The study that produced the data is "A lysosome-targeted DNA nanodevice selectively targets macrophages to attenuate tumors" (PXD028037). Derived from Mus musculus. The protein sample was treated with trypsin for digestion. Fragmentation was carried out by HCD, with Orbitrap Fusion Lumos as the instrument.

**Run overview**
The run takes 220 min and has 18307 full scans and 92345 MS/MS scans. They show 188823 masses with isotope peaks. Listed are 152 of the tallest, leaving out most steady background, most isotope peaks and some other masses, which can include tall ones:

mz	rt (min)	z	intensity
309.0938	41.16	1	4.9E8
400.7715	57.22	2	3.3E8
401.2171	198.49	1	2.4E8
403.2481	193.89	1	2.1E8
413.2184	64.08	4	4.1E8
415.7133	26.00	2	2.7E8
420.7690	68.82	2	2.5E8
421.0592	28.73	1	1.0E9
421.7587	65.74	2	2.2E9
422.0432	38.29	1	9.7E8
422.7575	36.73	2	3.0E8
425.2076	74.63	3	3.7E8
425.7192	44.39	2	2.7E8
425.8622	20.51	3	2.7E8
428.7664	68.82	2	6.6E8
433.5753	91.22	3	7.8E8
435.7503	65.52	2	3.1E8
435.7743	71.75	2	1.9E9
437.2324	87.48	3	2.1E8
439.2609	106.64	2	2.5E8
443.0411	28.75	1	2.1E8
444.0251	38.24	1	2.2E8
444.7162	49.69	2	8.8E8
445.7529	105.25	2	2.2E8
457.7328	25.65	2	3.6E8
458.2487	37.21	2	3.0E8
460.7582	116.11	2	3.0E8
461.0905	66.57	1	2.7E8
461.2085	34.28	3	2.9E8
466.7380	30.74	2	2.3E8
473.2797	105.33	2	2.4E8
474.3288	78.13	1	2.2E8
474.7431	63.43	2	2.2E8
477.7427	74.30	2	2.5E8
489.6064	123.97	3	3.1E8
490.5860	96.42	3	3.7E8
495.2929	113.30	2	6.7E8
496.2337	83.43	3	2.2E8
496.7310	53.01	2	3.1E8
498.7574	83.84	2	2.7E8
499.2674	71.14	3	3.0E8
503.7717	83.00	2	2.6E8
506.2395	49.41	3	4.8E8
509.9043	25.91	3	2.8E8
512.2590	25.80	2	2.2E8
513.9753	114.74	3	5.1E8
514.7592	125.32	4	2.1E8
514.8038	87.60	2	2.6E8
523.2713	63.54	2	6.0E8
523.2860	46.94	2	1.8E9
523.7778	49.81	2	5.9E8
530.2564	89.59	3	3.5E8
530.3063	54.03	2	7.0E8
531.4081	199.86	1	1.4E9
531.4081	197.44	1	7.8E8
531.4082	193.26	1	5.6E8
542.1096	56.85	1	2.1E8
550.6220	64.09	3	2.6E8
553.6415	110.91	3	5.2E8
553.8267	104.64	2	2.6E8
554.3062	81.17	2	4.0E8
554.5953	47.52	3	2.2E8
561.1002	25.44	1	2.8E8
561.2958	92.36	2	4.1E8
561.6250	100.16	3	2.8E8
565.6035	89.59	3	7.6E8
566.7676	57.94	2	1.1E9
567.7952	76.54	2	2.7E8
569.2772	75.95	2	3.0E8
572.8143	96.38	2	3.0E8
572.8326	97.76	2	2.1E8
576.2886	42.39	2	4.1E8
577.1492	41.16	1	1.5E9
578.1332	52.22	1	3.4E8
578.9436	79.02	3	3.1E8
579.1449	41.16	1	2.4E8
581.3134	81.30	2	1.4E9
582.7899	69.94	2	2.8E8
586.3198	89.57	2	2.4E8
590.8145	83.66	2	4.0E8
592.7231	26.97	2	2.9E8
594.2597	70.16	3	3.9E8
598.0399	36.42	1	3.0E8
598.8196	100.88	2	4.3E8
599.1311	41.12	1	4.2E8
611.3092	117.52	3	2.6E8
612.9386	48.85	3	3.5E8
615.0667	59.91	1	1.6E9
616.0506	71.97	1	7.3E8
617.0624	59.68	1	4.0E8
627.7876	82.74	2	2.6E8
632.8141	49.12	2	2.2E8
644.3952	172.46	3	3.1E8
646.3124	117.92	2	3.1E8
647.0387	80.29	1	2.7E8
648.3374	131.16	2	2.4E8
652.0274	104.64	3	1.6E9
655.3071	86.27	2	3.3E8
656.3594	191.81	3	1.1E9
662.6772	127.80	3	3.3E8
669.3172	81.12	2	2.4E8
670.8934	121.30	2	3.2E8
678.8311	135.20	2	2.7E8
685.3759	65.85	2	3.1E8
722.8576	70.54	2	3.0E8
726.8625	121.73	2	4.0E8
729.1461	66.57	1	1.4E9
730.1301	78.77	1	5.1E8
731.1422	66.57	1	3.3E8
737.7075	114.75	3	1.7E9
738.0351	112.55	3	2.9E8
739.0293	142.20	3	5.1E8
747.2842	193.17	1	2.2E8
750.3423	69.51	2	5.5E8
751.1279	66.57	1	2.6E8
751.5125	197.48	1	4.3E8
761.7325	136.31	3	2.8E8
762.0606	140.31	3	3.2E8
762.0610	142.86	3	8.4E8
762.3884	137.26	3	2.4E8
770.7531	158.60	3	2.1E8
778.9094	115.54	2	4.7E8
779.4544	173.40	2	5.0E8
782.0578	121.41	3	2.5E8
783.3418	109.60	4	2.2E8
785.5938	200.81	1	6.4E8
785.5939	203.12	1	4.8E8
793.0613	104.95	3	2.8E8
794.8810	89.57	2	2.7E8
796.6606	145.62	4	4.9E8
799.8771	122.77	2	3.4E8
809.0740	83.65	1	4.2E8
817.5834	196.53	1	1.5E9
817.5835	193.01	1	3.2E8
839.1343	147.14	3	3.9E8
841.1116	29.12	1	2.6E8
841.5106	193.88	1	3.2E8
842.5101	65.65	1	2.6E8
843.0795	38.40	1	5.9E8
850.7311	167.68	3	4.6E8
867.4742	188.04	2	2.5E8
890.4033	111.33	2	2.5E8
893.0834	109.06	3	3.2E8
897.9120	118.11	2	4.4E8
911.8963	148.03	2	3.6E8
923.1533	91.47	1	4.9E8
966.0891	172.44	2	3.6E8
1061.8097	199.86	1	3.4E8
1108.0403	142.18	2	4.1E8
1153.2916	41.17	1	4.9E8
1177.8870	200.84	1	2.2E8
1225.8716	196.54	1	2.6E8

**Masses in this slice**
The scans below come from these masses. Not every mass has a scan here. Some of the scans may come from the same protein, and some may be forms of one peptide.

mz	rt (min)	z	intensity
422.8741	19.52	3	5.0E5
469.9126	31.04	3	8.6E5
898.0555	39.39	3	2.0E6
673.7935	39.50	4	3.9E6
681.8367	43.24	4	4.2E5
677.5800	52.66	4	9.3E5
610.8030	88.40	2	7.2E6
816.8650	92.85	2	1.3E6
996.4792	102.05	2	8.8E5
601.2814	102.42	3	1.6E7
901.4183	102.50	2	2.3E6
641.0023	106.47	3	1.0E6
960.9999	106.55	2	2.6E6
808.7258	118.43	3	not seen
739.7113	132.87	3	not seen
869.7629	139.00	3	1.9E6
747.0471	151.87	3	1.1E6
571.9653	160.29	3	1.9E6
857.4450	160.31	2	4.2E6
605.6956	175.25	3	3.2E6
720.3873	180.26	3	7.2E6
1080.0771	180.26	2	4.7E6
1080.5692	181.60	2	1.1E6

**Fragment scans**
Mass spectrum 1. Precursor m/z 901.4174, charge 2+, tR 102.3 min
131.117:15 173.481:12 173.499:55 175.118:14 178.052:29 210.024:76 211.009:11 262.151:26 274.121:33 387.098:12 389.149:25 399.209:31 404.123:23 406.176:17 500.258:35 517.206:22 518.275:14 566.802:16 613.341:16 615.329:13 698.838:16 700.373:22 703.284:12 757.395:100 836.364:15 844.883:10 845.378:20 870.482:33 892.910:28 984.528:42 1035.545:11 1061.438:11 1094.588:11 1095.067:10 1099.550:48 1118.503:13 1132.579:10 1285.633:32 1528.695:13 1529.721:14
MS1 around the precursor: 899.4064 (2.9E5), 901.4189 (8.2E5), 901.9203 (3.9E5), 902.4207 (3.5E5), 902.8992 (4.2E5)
Match: IC[+57.0215]DQWDNLGSLTHSR
Assignment confidence: 0.99
Also possible: none in contention
Peak labels: 175.118 y1, 262.151 y2, 399.209 y3, 500.258 y4, 613.341 y5, 700.373 y6, 757.395 y7, 870.482 y8, 984.528 y9, 1099.550 y10, 1285.633 y11, 1528.695 y13, 844.883 y14^2+, 274.121 b2, 389.149 b3, 517.206 b4, 703.284 b5, 698.838 y12-NH3^2+, 836.364 y14-NH3^2+, 892.910 precursor-NH3^2+, 404.123 internal-C[+57.0215]DQ, 845.378 y14^2+ isotope

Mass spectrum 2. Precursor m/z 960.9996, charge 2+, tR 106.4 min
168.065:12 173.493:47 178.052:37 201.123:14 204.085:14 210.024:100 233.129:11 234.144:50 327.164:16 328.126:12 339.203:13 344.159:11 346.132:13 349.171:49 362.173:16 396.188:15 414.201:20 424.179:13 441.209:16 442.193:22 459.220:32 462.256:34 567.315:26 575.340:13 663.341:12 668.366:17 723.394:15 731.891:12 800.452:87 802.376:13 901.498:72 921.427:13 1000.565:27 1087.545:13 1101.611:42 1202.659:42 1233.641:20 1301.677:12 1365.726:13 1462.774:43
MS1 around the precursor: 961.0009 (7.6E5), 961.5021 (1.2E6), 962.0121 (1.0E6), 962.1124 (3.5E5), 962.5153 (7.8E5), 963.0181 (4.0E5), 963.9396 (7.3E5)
Match: LSGSNPYTTVTPQIIN[+0.9840]SK
Assignment confidence: 0.99
Also possible: none in contention
Peak labels: 234.144 y2, 349.171 y3, 462.256 y4, 575.340 y5, 800.452 y7, 901.498 y8, 1000.565 y9, 1101.611 y10, 1202.659 y11, 1365.726 y12, 1462.774 y13, 731.891 y13^2+, 201.123 b2, 459.220 b5, 921.427 b9, 327.164 b4-H2O, 441.209 b5-H2O, 442.193 b5-NH3, 802.376 b8-H2O, 339.203 internal-PQI, 344.159 internal-PYT-H2O, 346.132 internal-SGSN, 362.173 internal-PYT, 567.315 internal-PQIIN[+0.9840]

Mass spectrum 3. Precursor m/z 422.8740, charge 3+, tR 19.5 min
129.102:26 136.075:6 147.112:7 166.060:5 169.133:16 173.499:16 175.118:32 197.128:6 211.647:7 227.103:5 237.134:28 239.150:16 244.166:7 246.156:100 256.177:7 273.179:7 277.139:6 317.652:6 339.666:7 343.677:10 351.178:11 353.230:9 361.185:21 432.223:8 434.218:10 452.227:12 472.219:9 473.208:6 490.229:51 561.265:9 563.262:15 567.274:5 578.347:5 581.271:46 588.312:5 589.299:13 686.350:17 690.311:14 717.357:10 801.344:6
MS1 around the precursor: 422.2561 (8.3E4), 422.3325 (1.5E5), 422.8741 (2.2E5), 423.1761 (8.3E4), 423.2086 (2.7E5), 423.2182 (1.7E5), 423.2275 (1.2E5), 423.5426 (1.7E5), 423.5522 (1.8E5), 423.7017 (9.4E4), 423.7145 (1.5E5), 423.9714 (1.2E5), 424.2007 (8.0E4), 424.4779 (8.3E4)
Match: VHNTEPVEN[+0.9840]AR
Assignment confidence: 0.99
Also possible: none in contention
Peak labels: 175.118 y1, 246.156 y2, 361.185 y3, 490.229 y4, 589.299 y5, 686.350 y6, 343.677 y6^2+, 237.134 b2, 351.178 b3, 452.227 b4, 581.271 b5, 339.666 b6^2+, 472.219 y4-H2O, 473.208 y4-NH3, 434.218 b4-H2O, 563.262 b5-H2O, 169.133 internal-PV-CO, 197.128 internal-PV, 227.103 internal-EP

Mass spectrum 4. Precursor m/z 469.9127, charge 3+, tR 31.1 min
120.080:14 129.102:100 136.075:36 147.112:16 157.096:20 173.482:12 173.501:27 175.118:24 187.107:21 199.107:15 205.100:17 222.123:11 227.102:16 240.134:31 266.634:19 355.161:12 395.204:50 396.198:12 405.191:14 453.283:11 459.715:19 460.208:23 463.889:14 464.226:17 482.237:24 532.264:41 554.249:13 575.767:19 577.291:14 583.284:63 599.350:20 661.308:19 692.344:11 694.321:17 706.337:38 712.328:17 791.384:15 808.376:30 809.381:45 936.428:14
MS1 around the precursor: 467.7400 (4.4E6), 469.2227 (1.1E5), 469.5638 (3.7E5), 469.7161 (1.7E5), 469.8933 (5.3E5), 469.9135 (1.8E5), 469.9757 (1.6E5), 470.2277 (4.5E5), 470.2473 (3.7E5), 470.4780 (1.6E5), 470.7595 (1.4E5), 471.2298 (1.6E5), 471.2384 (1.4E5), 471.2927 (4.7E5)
Match: KQLTQPETSYGR
Assignment confidence: 0.99
Also possible: none in contention
Peak labels: 175.118 y1, 395.204 y3, 482.237 y4, 583.284 y5, 712.328 y6, 809.381 y7, 405.191 y7^2+, 599.350 b5, 464.226 y4-H2O, 694.321 y6-H2O, 240.134 b2-NH3, 120.080 b2-H2O^2+, 453.283 b4-H2O, 199.107 internal-PE-CO, 227.102 internal-PE, 355.161 internal-QPE, 136.075 imm(Y)

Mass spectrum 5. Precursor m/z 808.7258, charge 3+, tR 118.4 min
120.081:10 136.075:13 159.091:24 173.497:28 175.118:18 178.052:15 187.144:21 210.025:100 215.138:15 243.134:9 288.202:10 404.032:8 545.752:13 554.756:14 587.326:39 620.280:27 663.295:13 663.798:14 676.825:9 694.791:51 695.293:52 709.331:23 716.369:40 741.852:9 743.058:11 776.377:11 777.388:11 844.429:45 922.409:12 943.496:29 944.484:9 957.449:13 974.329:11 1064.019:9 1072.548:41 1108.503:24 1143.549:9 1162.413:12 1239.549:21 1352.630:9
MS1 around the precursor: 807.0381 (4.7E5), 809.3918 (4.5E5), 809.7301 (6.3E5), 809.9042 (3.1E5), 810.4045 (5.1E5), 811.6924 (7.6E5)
Match: EFRFEPSSQMIEVQEGQNLR
Assignment confidence: 0.99
Also possible: none in contention
Peak labels: 175.118 y1, 288.202 y2, 587.326 y5, 716.369 y6, 844.429 y7, 943.496 y8, 1072.548 y9, 709.331 b5, 1108.503 b9, 554.756 b9^2+, 1239.549 b10, 620.280 b10^2+, 1352.630 b11, 676.825 b11^2+, 545.752 b9-H2O^2+, 215.138 internal-IE-CO, 243.134 internal-IE, 120.081 imm(F)

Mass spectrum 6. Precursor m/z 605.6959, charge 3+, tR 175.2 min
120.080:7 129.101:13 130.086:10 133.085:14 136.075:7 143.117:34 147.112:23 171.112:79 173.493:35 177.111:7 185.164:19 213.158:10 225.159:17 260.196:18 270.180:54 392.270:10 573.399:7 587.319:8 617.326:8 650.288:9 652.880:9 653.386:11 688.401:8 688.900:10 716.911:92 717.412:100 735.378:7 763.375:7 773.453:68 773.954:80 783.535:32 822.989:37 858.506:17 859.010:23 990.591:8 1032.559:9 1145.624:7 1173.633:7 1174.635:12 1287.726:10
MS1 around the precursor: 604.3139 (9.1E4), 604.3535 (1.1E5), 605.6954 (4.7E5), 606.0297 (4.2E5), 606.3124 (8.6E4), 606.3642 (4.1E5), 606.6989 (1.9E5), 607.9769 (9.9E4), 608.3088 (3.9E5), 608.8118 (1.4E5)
Match: no confident match

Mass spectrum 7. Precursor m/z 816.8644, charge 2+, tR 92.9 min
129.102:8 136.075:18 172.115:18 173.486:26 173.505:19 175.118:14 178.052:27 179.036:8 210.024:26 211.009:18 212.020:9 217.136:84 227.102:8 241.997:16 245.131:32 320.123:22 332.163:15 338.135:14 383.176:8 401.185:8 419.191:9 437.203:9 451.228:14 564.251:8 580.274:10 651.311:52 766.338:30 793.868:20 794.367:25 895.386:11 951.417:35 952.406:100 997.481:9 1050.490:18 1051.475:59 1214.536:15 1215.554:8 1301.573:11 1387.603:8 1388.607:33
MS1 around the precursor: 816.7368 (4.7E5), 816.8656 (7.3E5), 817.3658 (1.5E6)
Match: MISSYVGEN[+0.9840]AEFER
Assignment confidence: 0.99
Also possible: none in contention
Peak labels: 175.118 y1, 451.228 y3, 580.274 y4, 651.311 y5, 766.338 y6, 895.386 y7, 952.406 y8, 1051.475 y9, 1214.536 y10, 1301.573 y11, 1388.607 y12, 245.131 b2, 332.163 b3, 419.191 b4, 401.185 b4-H2O, 564.251 b5-H2O, 217.136 a2, 320.123 internal-SSY-H2O, 338.135 internal-SSY, 437.203 internal-SSYV, 136.075 imm(Y)

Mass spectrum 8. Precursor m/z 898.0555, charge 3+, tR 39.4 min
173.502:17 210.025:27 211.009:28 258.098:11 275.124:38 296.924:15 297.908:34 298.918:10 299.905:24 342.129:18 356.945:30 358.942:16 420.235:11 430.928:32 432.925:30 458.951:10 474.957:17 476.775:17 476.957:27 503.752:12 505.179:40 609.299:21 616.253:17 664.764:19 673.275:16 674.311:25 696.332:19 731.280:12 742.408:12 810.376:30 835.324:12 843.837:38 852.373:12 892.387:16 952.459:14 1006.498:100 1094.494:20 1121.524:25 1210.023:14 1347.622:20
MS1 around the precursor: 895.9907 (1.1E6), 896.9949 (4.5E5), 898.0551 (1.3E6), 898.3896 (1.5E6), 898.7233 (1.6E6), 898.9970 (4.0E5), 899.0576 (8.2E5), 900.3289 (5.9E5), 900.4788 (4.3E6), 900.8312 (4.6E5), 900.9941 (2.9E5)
Match: HHDDPEKEQDNPEDPVNSPYSSR
Assignment confidence: 0.90
Also possible: none in contention
Peak labels: 609.299 y5, 696.332 y6, 810.376 y7, 1006.498 y9, 503.752 y9^2+, 1121.524 y10, 1347.622 y12, 674.311 y12^2+, 1094.494 y19^2+, 852.373 y22^3+, 275.124 b2, 505.179 b4, 731.280 b6, 616.253 b10^2+, 673.275 b11^2+, 843.837 b14^2+, 664.764 b11-NH3^2+, 835.324 b14-NH3^2+, 892.387 precursor-NH3^3+, 342.129 internal-DPE

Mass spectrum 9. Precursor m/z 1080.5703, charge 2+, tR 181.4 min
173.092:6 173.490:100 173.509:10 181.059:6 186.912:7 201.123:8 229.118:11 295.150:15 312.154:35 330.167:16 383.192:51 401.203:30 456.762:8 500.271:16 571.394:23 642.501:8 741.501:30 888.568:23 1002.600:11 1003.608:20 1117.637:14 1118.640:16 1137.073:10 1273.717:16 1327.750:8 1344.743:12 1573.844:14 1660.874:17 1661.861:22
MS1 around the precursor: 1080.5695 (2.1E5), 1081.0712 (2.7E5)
Match: DLTAVSN[+0.9840]NAGVDNFGLGLLLR
Assignment confidence: 0.25
Also possible: DLTAVSNN[+0.9840]AGVDNFGLGLLLR (confidence 0.15)
The site of the modification is ambiguous.
Peak labels under the best match: 571.394 y5, 741.501 y7, 888.568 y8, 1002.600 y9, 1117.637 y10, 1273.717 y12, 1344.743 y13, 1573.844 y15, 1660.874 y16, 229.118 b2, 330.167 b3, 401.203 b4, 500.271 b5, 1327.750 y13-NH3, 312.154 b3-H2O, 383.192 b4-H2O, 201.123 a2, 173.092 internal-TA, 1118.640 y10 isotope

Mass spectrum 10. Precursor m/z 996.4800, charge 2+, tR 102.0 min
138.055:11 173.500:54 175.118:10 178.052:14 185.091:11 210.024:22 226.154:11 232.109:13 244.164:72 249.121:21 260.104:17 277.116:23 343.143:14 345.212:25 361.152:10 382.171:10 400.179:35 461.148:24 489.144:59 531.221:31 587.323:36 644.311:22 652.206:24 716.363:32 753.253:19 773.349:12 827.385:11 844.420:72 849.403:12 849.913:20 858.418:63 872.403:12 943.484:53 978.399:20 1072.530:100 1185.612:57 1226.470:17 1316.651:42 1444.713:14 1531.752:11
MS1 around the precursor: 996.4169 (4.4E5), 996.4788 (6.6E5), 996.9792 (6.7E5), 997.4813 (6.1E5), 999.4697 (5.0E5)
Against scan 5, this peptide measures about 432.21 Da lighter. Shared peaks include scan 5's y1, y5, y6, y7, y8 and y9. Moved by the same mass: scan 5's b5 to 277.116 (b2 here).
Match: FEPSSQMIEVQEGQNLR
Assignment confidence: 0.99
Also possible: none in contention
Peak labels: 175.118 y1, 587.323 y5, 716.363 y6, 844.420 y7, 943.484 y8, 1072.530 y9, 1185.612 y10, 1316.651 y11, 1444.713 y12, 1531.752 y13, 858.418 y15^2+, 277.116 b2, 827.385 y7-NH3, 849.403 y15-H2O^2+, 249.121 a2, 185.091 internal-PS, 232.109 internal-QM-CO, 260.104 internal-QM, 400.179 internal-PSSQ, 531.221 internal-PSSQM

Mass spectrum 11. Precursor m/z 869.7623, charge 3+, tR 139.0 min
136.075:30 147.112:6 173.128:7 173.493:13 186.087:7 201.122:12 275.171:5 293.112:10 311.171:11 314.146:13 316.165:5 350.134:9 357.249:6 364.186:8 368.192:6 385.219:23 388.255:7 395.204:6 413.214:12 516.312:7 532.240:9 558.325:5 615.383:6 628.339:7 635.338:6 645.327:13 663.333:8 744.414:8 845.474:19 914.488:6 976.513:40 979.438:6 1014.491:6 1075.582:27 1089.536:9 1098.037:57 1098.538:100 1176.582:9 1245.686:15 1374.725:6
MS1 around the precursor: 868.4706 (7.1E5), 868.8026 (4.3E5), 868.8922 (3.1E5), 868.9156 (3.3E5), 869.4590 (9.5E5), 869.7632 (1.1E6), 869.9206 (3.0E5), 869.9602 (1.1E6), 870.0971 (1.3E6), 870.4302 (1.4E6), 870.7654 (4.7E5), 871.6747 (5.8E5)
Match: unassigned

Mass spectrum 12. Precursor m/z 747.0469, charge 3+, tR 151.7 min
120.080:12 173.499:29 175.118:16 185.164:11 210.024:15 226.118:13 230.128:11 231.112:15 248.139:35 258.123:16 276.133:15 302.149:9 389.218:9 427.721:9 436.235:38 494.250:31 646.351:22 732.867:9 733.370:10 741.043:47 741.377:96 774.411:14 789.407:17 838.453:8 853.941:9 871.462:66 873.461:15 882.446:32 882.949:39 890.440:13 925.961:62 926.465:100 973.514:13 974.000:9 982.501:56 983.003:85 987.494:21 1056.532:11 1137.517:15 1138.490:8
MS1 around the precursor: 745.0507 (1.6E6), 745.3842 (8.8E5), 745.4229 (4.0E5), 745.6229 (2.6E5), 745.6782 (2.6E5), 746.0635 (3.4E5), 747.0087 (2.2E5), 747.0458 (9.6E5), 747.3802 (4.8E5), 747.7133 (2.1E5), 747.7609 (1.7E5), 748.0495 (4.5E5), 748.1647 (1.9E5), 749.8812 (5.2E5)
Match: QFLSGELEVELTPQGTLAER + a sodium ion in place of a proton (+21.982 Da) (site open)
Assignment confidence: 0.90
Also possible: none in contention
Peak labels: 175.118 y1, 646.351 y6, 774.411 y7, 871.462 y8, 436.235 y8^2+, 732.867 y13^2+, 789.407 y14^2+, 853.941 y15^2+, 882.446 y16^2+, 925.961 y17^2+, 982.501 y18^2+, 276.133 b2, 389.218 b3, 427.721 y8-NH3^2+, 258.123 b2-H2O, 1137.517 b10-NH3, 248.139 a2, 741.043 precursor-H2O^3+, 741.377 precursor-NH3^3+, 226.118 internal-PQ, 120.080 imm(F), 733.370 y13^2+ isotope, 882.949 y16^2+ isotope, 926.465 y17^2+ isotope, 983.003 y18^2+ isotope

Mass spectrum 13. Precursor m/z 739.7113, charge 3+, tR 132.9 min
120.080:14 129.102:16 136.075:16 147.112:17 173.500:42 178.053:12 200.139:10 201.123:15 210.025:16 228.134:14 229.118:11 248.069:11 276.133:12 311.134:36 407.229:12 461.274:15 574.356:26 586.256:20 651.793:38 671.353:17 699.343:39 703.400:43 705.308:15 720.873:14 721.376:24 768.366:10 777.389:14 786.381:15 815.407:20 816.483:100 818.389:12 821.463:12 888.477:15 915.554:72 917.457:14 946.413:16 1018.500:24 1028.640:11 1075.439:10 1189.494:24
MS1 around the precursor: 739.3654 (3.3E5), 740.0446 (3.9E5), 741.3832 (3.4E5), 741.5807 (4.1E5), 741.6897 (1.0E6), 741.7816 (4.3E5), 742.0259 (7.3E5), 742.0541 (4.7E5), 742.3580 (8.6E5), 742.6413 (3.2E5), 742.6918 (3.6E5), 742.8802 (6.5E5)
Match: GREENISC[+57.0215]ENLVLEINSLK
Assignment confidence: 0.99
Also possible: none in contention
Peak labels: 147.112 y1, 461.274 y4, 574.356 y5, 703.400 y6, 816.483 y7, 915.554 y8, 1028.640 y9, 586.256 b5, 699.343 b6, 786.381 b7, 946.413 b8, 1075.439 b9, 1189.494 b10, 651.793 b11^2+, 129.102 y1-H2O, 768.366 b7-H2O, 671.353 a6, 200.139 internal-NI-CO, 201.123 internal-IS, 228.134 internal-NI, 248.069 internal-SC[+57.0215]

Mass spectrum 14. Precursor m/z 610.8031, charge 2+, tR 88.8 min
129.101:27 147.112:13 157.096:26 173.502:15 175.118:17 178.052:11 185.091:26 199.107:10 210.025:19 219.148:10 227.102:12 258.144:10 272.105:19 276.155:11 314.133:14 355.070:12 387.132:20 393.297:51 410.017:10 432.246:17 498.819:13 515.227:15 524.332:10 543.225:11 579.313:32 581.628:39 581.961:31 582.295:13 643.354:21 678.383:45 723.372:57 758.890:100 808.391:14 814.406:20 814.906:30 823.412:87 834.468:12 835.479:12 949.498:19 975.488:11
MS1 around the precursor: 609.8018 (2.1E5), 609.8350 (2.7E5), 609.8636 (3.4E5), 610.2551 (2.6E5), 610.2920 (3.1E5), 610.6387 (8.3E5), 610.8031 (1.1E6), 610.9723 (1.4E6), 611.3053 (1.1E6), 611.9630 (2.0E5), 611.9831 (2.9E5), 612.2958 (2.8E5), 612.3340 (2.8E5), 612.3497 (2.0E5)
Match: C[+39.9949]KDGVVFGVEK
Assignment confidence: 0.75
Also possible: none in contention
Peak labels: 147.112 y1, 276.155 y2, 432.246 y4, 579.313 y5, 678.383 y6, 834.468 y8, 949.498 y9, 272.105 b2, 387.132 b3, 543.225 b5, 129.101 y1-H2O, 258.144 y2-H2O, 515.227 a5

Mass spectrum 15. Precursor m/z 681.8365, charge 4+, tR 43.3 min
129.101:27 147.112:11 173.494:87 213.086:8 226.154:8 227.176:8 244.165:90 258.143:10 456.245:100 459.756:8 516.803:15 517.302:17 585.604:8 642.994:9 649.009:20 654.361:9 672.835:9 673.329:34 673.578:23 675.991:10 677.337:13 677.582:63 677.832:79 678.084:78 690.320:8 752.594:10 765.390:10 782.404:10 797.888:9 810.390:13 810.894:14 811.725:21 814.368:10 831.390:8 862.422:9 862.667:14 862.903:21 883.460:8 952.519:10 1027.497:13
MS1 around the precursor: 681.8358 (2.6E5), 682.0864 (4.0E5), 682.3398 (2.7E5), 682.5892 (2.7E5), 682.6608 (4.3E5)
Match: QHDHLEAQKQEYHQAVQHLEQK
Assignment confidence: 0.90
Also possible: none in contention
Peak labels: 147.112 y1, 517.302 y4, 654.361 y5, 782.404 y6, 952.519 y8, 883.460 y14^2+, 831.390 b7, 672.835 b11^2+, 129.101 y1-H2O, 258.143 y2-NH3, 765.390 y6-NH3, 810.390 y13-H2O^2+, 810.894 y13-NH3^2+, 814.368 b13-NH3^2+, 1027.497 b17-NH3^2+, 677.337 precursor-H2O^4+, 677.582 precursor-NH3^4+, 677.832 precursor-NH3^4+ isotope, 678.084 precursor-NH3^4+ 2nd isotope

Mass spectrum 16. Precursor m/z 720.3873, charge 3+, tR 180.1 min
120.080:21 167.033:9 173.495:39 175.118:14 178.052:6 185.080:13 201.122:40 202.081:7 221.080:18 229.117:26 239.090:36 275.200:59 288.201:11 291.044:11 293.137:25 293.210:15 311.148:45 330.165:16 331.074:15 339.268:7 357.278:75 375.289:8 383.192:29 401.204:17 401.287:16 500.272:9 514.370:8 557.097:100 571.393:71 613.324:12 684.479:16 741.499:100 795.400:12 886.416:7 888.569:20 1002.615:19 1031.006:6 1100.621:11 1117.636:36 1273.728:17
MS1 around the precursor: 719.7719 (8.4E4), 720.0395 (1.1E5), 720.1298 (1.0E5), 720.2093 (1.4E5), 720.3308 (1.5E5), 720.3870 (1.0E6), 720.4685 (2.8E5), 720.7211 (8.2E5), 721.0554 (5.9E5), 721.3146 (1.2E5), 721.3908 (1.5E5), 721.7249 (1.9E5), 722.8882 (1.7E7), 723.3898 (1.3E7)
Match: DLTAVSNNAGVDNFGLGLLLR
Assignment confidence: 0.99
Also possible: none in contention
Peak labels: 175.118 y1, 288.201 y2, 401.287 y3, 514.370 y4, 571.393 y5, 684.479 y6, 741.499 y7, 888.569 y8, 1002.615 y9, 1117.636 y10, 1273.728 y12, 229.117 b2, 330.165 b3, 401.204 b4, 500.272 b5, 886.416 b9, 1100.621 y10-NH3, 383.192 b4-H2O, 201.122 a2, 202.081 internal-SN, 120.080 imm(F)

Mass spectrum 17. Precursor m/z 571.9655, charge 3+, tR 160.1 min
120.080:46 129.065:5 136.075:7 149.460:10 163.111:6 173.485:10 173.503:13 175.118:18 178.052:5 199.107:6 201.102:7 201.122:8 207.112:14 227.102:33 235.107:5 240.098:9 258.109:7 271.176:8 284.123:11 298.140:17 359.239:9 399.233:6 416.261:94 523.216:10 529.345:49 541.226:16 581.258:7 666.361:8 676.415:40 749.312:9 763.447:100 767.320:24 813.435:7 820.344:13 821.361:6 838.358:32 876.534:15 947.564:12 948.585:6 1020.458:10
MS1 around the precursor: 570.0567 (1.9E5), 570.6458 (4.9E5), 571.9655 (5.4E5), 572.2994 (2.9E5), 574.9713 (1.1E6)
Match: EQGPEPEAISFLGALR
Assignment confidence: 0.99
Also possible: none in contention
Peak labels: 175.118 y1, 359.239 y3, 416.261 y4, 529.345 y5, 676.415 y6, 763.447 y7, 876.534 y8, 947.564 y9, 258.109 b2, 541.226 b5, 767.320 b7, 838.358 b8, 271.176 y2-NH3, 399.233 y4-NH3, 240.098 b2-H2O, 523.216 b5-H2O, 749.312 b7-H2O, 820.344 b8-H2O, 1020.458 b10-H2O, 129.065 internal-GA, 199.107 internal-PE-CO, 201.122 internal-IS, 207.112 internal-SF-CO, 227.102 internal-PE, 235.107 internal-SF, 284.123 internal-GPE, 298.140 internal-PEA, 120.080 imm(F)

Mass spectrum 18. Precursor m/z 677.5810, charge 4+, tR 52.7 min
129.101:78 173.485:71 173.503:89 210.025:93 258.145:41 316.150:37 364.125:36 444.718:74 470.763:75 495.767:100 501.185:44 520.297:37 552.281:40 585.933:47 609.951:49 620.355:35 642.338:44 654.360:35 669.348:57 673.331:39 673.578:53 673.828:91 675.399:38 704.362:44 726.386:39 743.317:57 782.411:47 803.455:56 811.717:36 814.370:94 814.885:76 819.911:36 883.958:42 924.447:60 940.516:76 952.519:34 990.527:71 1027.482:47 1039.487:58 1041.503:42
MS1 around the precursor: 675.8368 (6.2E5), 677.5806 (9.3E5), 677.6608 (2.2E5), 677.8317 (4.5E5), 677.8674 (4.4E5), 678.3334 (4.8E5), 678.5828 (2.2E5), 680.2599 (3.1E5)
Relative to scan 15, this peptide measures about 17.02 Da lighter. The peaks in common include that scan's y5, y6 and y8.
Match: [-17.0265]-QHDHLEAQKQEYHQAVQHLEQK
Assignment confidence: 0.90
Also possible: none in contention
Peak labels: 654.360 y5, 782.411 y6, 952.519 y8, 364.125 b3, 501.185 b4, 743.317 b6, 814.370 b13^2+, 585.933 b14^3+, 1027.482 b17^2+, 811.717 b20^3+, 129.101 y1-H2O, 258.145 y2-NH3, 673.331 precursor-NH3^4+, 673.578 precursor-NH3^4+ isotope, 673.828 precursor-NH3^4+ 2nd isotope
Probable co-eluting peptide: DSIVHQAGMLKR (2+, m/z 677.87): 316.150 b3, 552.281 b5, 675.399 y6, 803.455 y7, 940.516 y8

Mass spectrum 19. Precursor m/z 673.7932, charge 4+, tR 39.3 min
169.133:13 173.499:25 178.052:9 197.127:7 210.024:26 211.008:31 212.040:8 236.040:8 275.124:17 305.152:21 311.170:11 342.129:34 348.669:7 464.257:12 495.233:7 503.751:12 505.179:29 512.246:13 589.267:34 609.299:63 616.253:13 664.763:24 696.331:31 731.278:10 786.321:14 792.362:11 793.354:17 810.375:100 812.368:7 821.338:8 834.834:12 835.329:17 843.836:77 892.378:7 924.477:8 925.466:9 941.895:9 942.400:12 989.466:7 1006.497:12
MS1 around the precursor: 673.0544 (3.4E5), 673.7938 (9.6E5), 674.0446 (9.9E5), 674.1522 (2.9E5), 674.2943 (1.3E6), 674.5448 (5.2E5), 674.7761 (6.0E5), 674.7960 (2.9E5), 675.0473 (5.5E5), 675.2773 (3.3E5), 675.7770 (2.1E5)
Same neutral mass as scan 8, at another charge and at about the same time. Shared peaks include scan 8's b6, b10^2+, b14^2+, y5, y6, y7, y9 and y9^2+.
Match: HHDDPEKEQDNPEDPVNSPYSSR
Assignment confidence: 0.99
Also possible: none in contention
Peak labels: 512.246 y4, 609.299 y5, 305.152 y5^2+, 696.331 y6, 348.669 y6^2+, 810.375 y7, 1006.497 y9, 503.751 y9^2+, 275.124 b2, 505.179 b4, 731.278 b6, 616.253 b10^2+, 786.321 b13^2+, 843.836 b14^2+, 941.895 b16^2+, 792.362 y7-H2O, 793.354 y7-NH3, 989.466 y9-NH3, 495.233 y9-NH3^2+, 664.763 b11-NH3^2+, 834.834 b14-H2O^2+, 835.329 b14-NH3^2+, 169.133 internal-PV-CO, 197.127 internal-PV, 311.170 internal-PVN, 342.129 internal-DPE, 942.400 b16^2+ isotope

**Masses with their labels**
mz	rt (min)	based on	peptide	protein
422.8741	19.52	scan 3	VHNTEPVEN[+0.9840]AR	Nucb2
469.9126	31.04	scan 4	KQLTQPETSYGR	Dbnl
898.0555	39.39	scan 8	HHDDPEKEQDNPEDPVNSPYSSR	Slc37a2
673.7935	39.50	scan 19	HHDDPEKEQDNPEDPVNSPYSSR	Slc37a2
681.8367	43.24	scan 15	QHDHLEAQKQEYHQAVQHLEQK	Nucb2
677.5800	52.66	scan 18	[-17.0265]-QHDHLEAQKQEYHQAVQHLEQK	Nucb2
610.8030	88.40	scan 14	C[+39.9949]KDGVVFGVEK (uncertain)	Psma3, if the peptide is right
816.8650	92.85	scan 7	MISSYVGEN[+0.9840]AEFER	Oxct1
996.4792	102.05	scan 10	FEPSSQMIEVQEGQNLR	Nomo1
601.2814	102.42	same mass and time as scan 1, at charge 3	IC[+57.0215]DQWDNLGSLTHSR	Actn4
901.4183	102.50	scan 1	IC[+57.0215]DQWDNLGSLTHSR	Actn4
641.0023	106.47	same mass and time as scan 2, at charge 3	LSGSNPYTTVTPQIIN[+0.9840]SK	Actn4
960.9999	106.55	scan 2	LSGSNPYTTVTPQIIN[+0.9840]SK	Actn4
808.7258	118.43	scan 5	EFRFEPSSQMIEVQEGQNLR	Nomo1
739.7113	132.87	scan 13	GREENISC[+57.0215]ENLVLEINSLK	Eif2b5
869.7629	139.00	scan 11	unassigned	-
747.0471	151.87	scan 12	QFLSGELEVELTPQGTLAER, carrying a sodium ion in place of a proton (+21.982 Da) at an undetermined site	Oxct1
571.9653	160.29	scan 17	EQGPEPEAISFLGALR	Slc37a2
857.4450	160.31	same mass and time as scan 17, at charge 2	EQGPEPEAISFLGALR	Slc37a2
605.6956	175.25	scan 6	unassigned	-
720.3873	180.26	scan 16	DLTAVSNNAGVDNFGLGLLLR	Oxct1
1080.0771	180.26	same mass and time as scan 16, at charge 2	DLTAVSNNAGVDNFGLGLLLR	Oxct1
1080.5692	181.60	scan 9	DLTAVSN[+0.9840]NAGVDNFGLGLLLR (only a guess)	Oxct1, if the peptide is right

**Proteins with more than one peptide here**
- Scans 1 and 2: 2 peptides of Alpha-actinin-4 (Actn4, P57780). These scans cover residues 499-513 and 606-623 of its 912 residues.
- Scans 3, 15 and 18: 2 peptides of Nucleobindin-2 (Nucb2, P81117). These scans cover residues 34-44 and 378-399 of its 420 residues.
- Scans 5 and 10: 2 peptides of BOS complex subunit NOMO1 (Nomo1, Q6GQT9). These scans cover residues 924-943 of its 1214 residues.
- Scans 7, 12 and 16: 3 peptides of Succinyl-CoA:3-ketoacid coenzyme A transferase 1, mitochondrial (Oxct1, Q9D0K2). These scans cover residues 84-104 and 111-144 of its 520 residues. Scan 9 may belong here too.
- Scans 8, 17 and 19: 2 peptides of Glucose-6-phosphate exchanger SLC37A2 (Slc37a2, Q9WU81). These scans cover residues 243-265 and 278-293 of its 501 residues.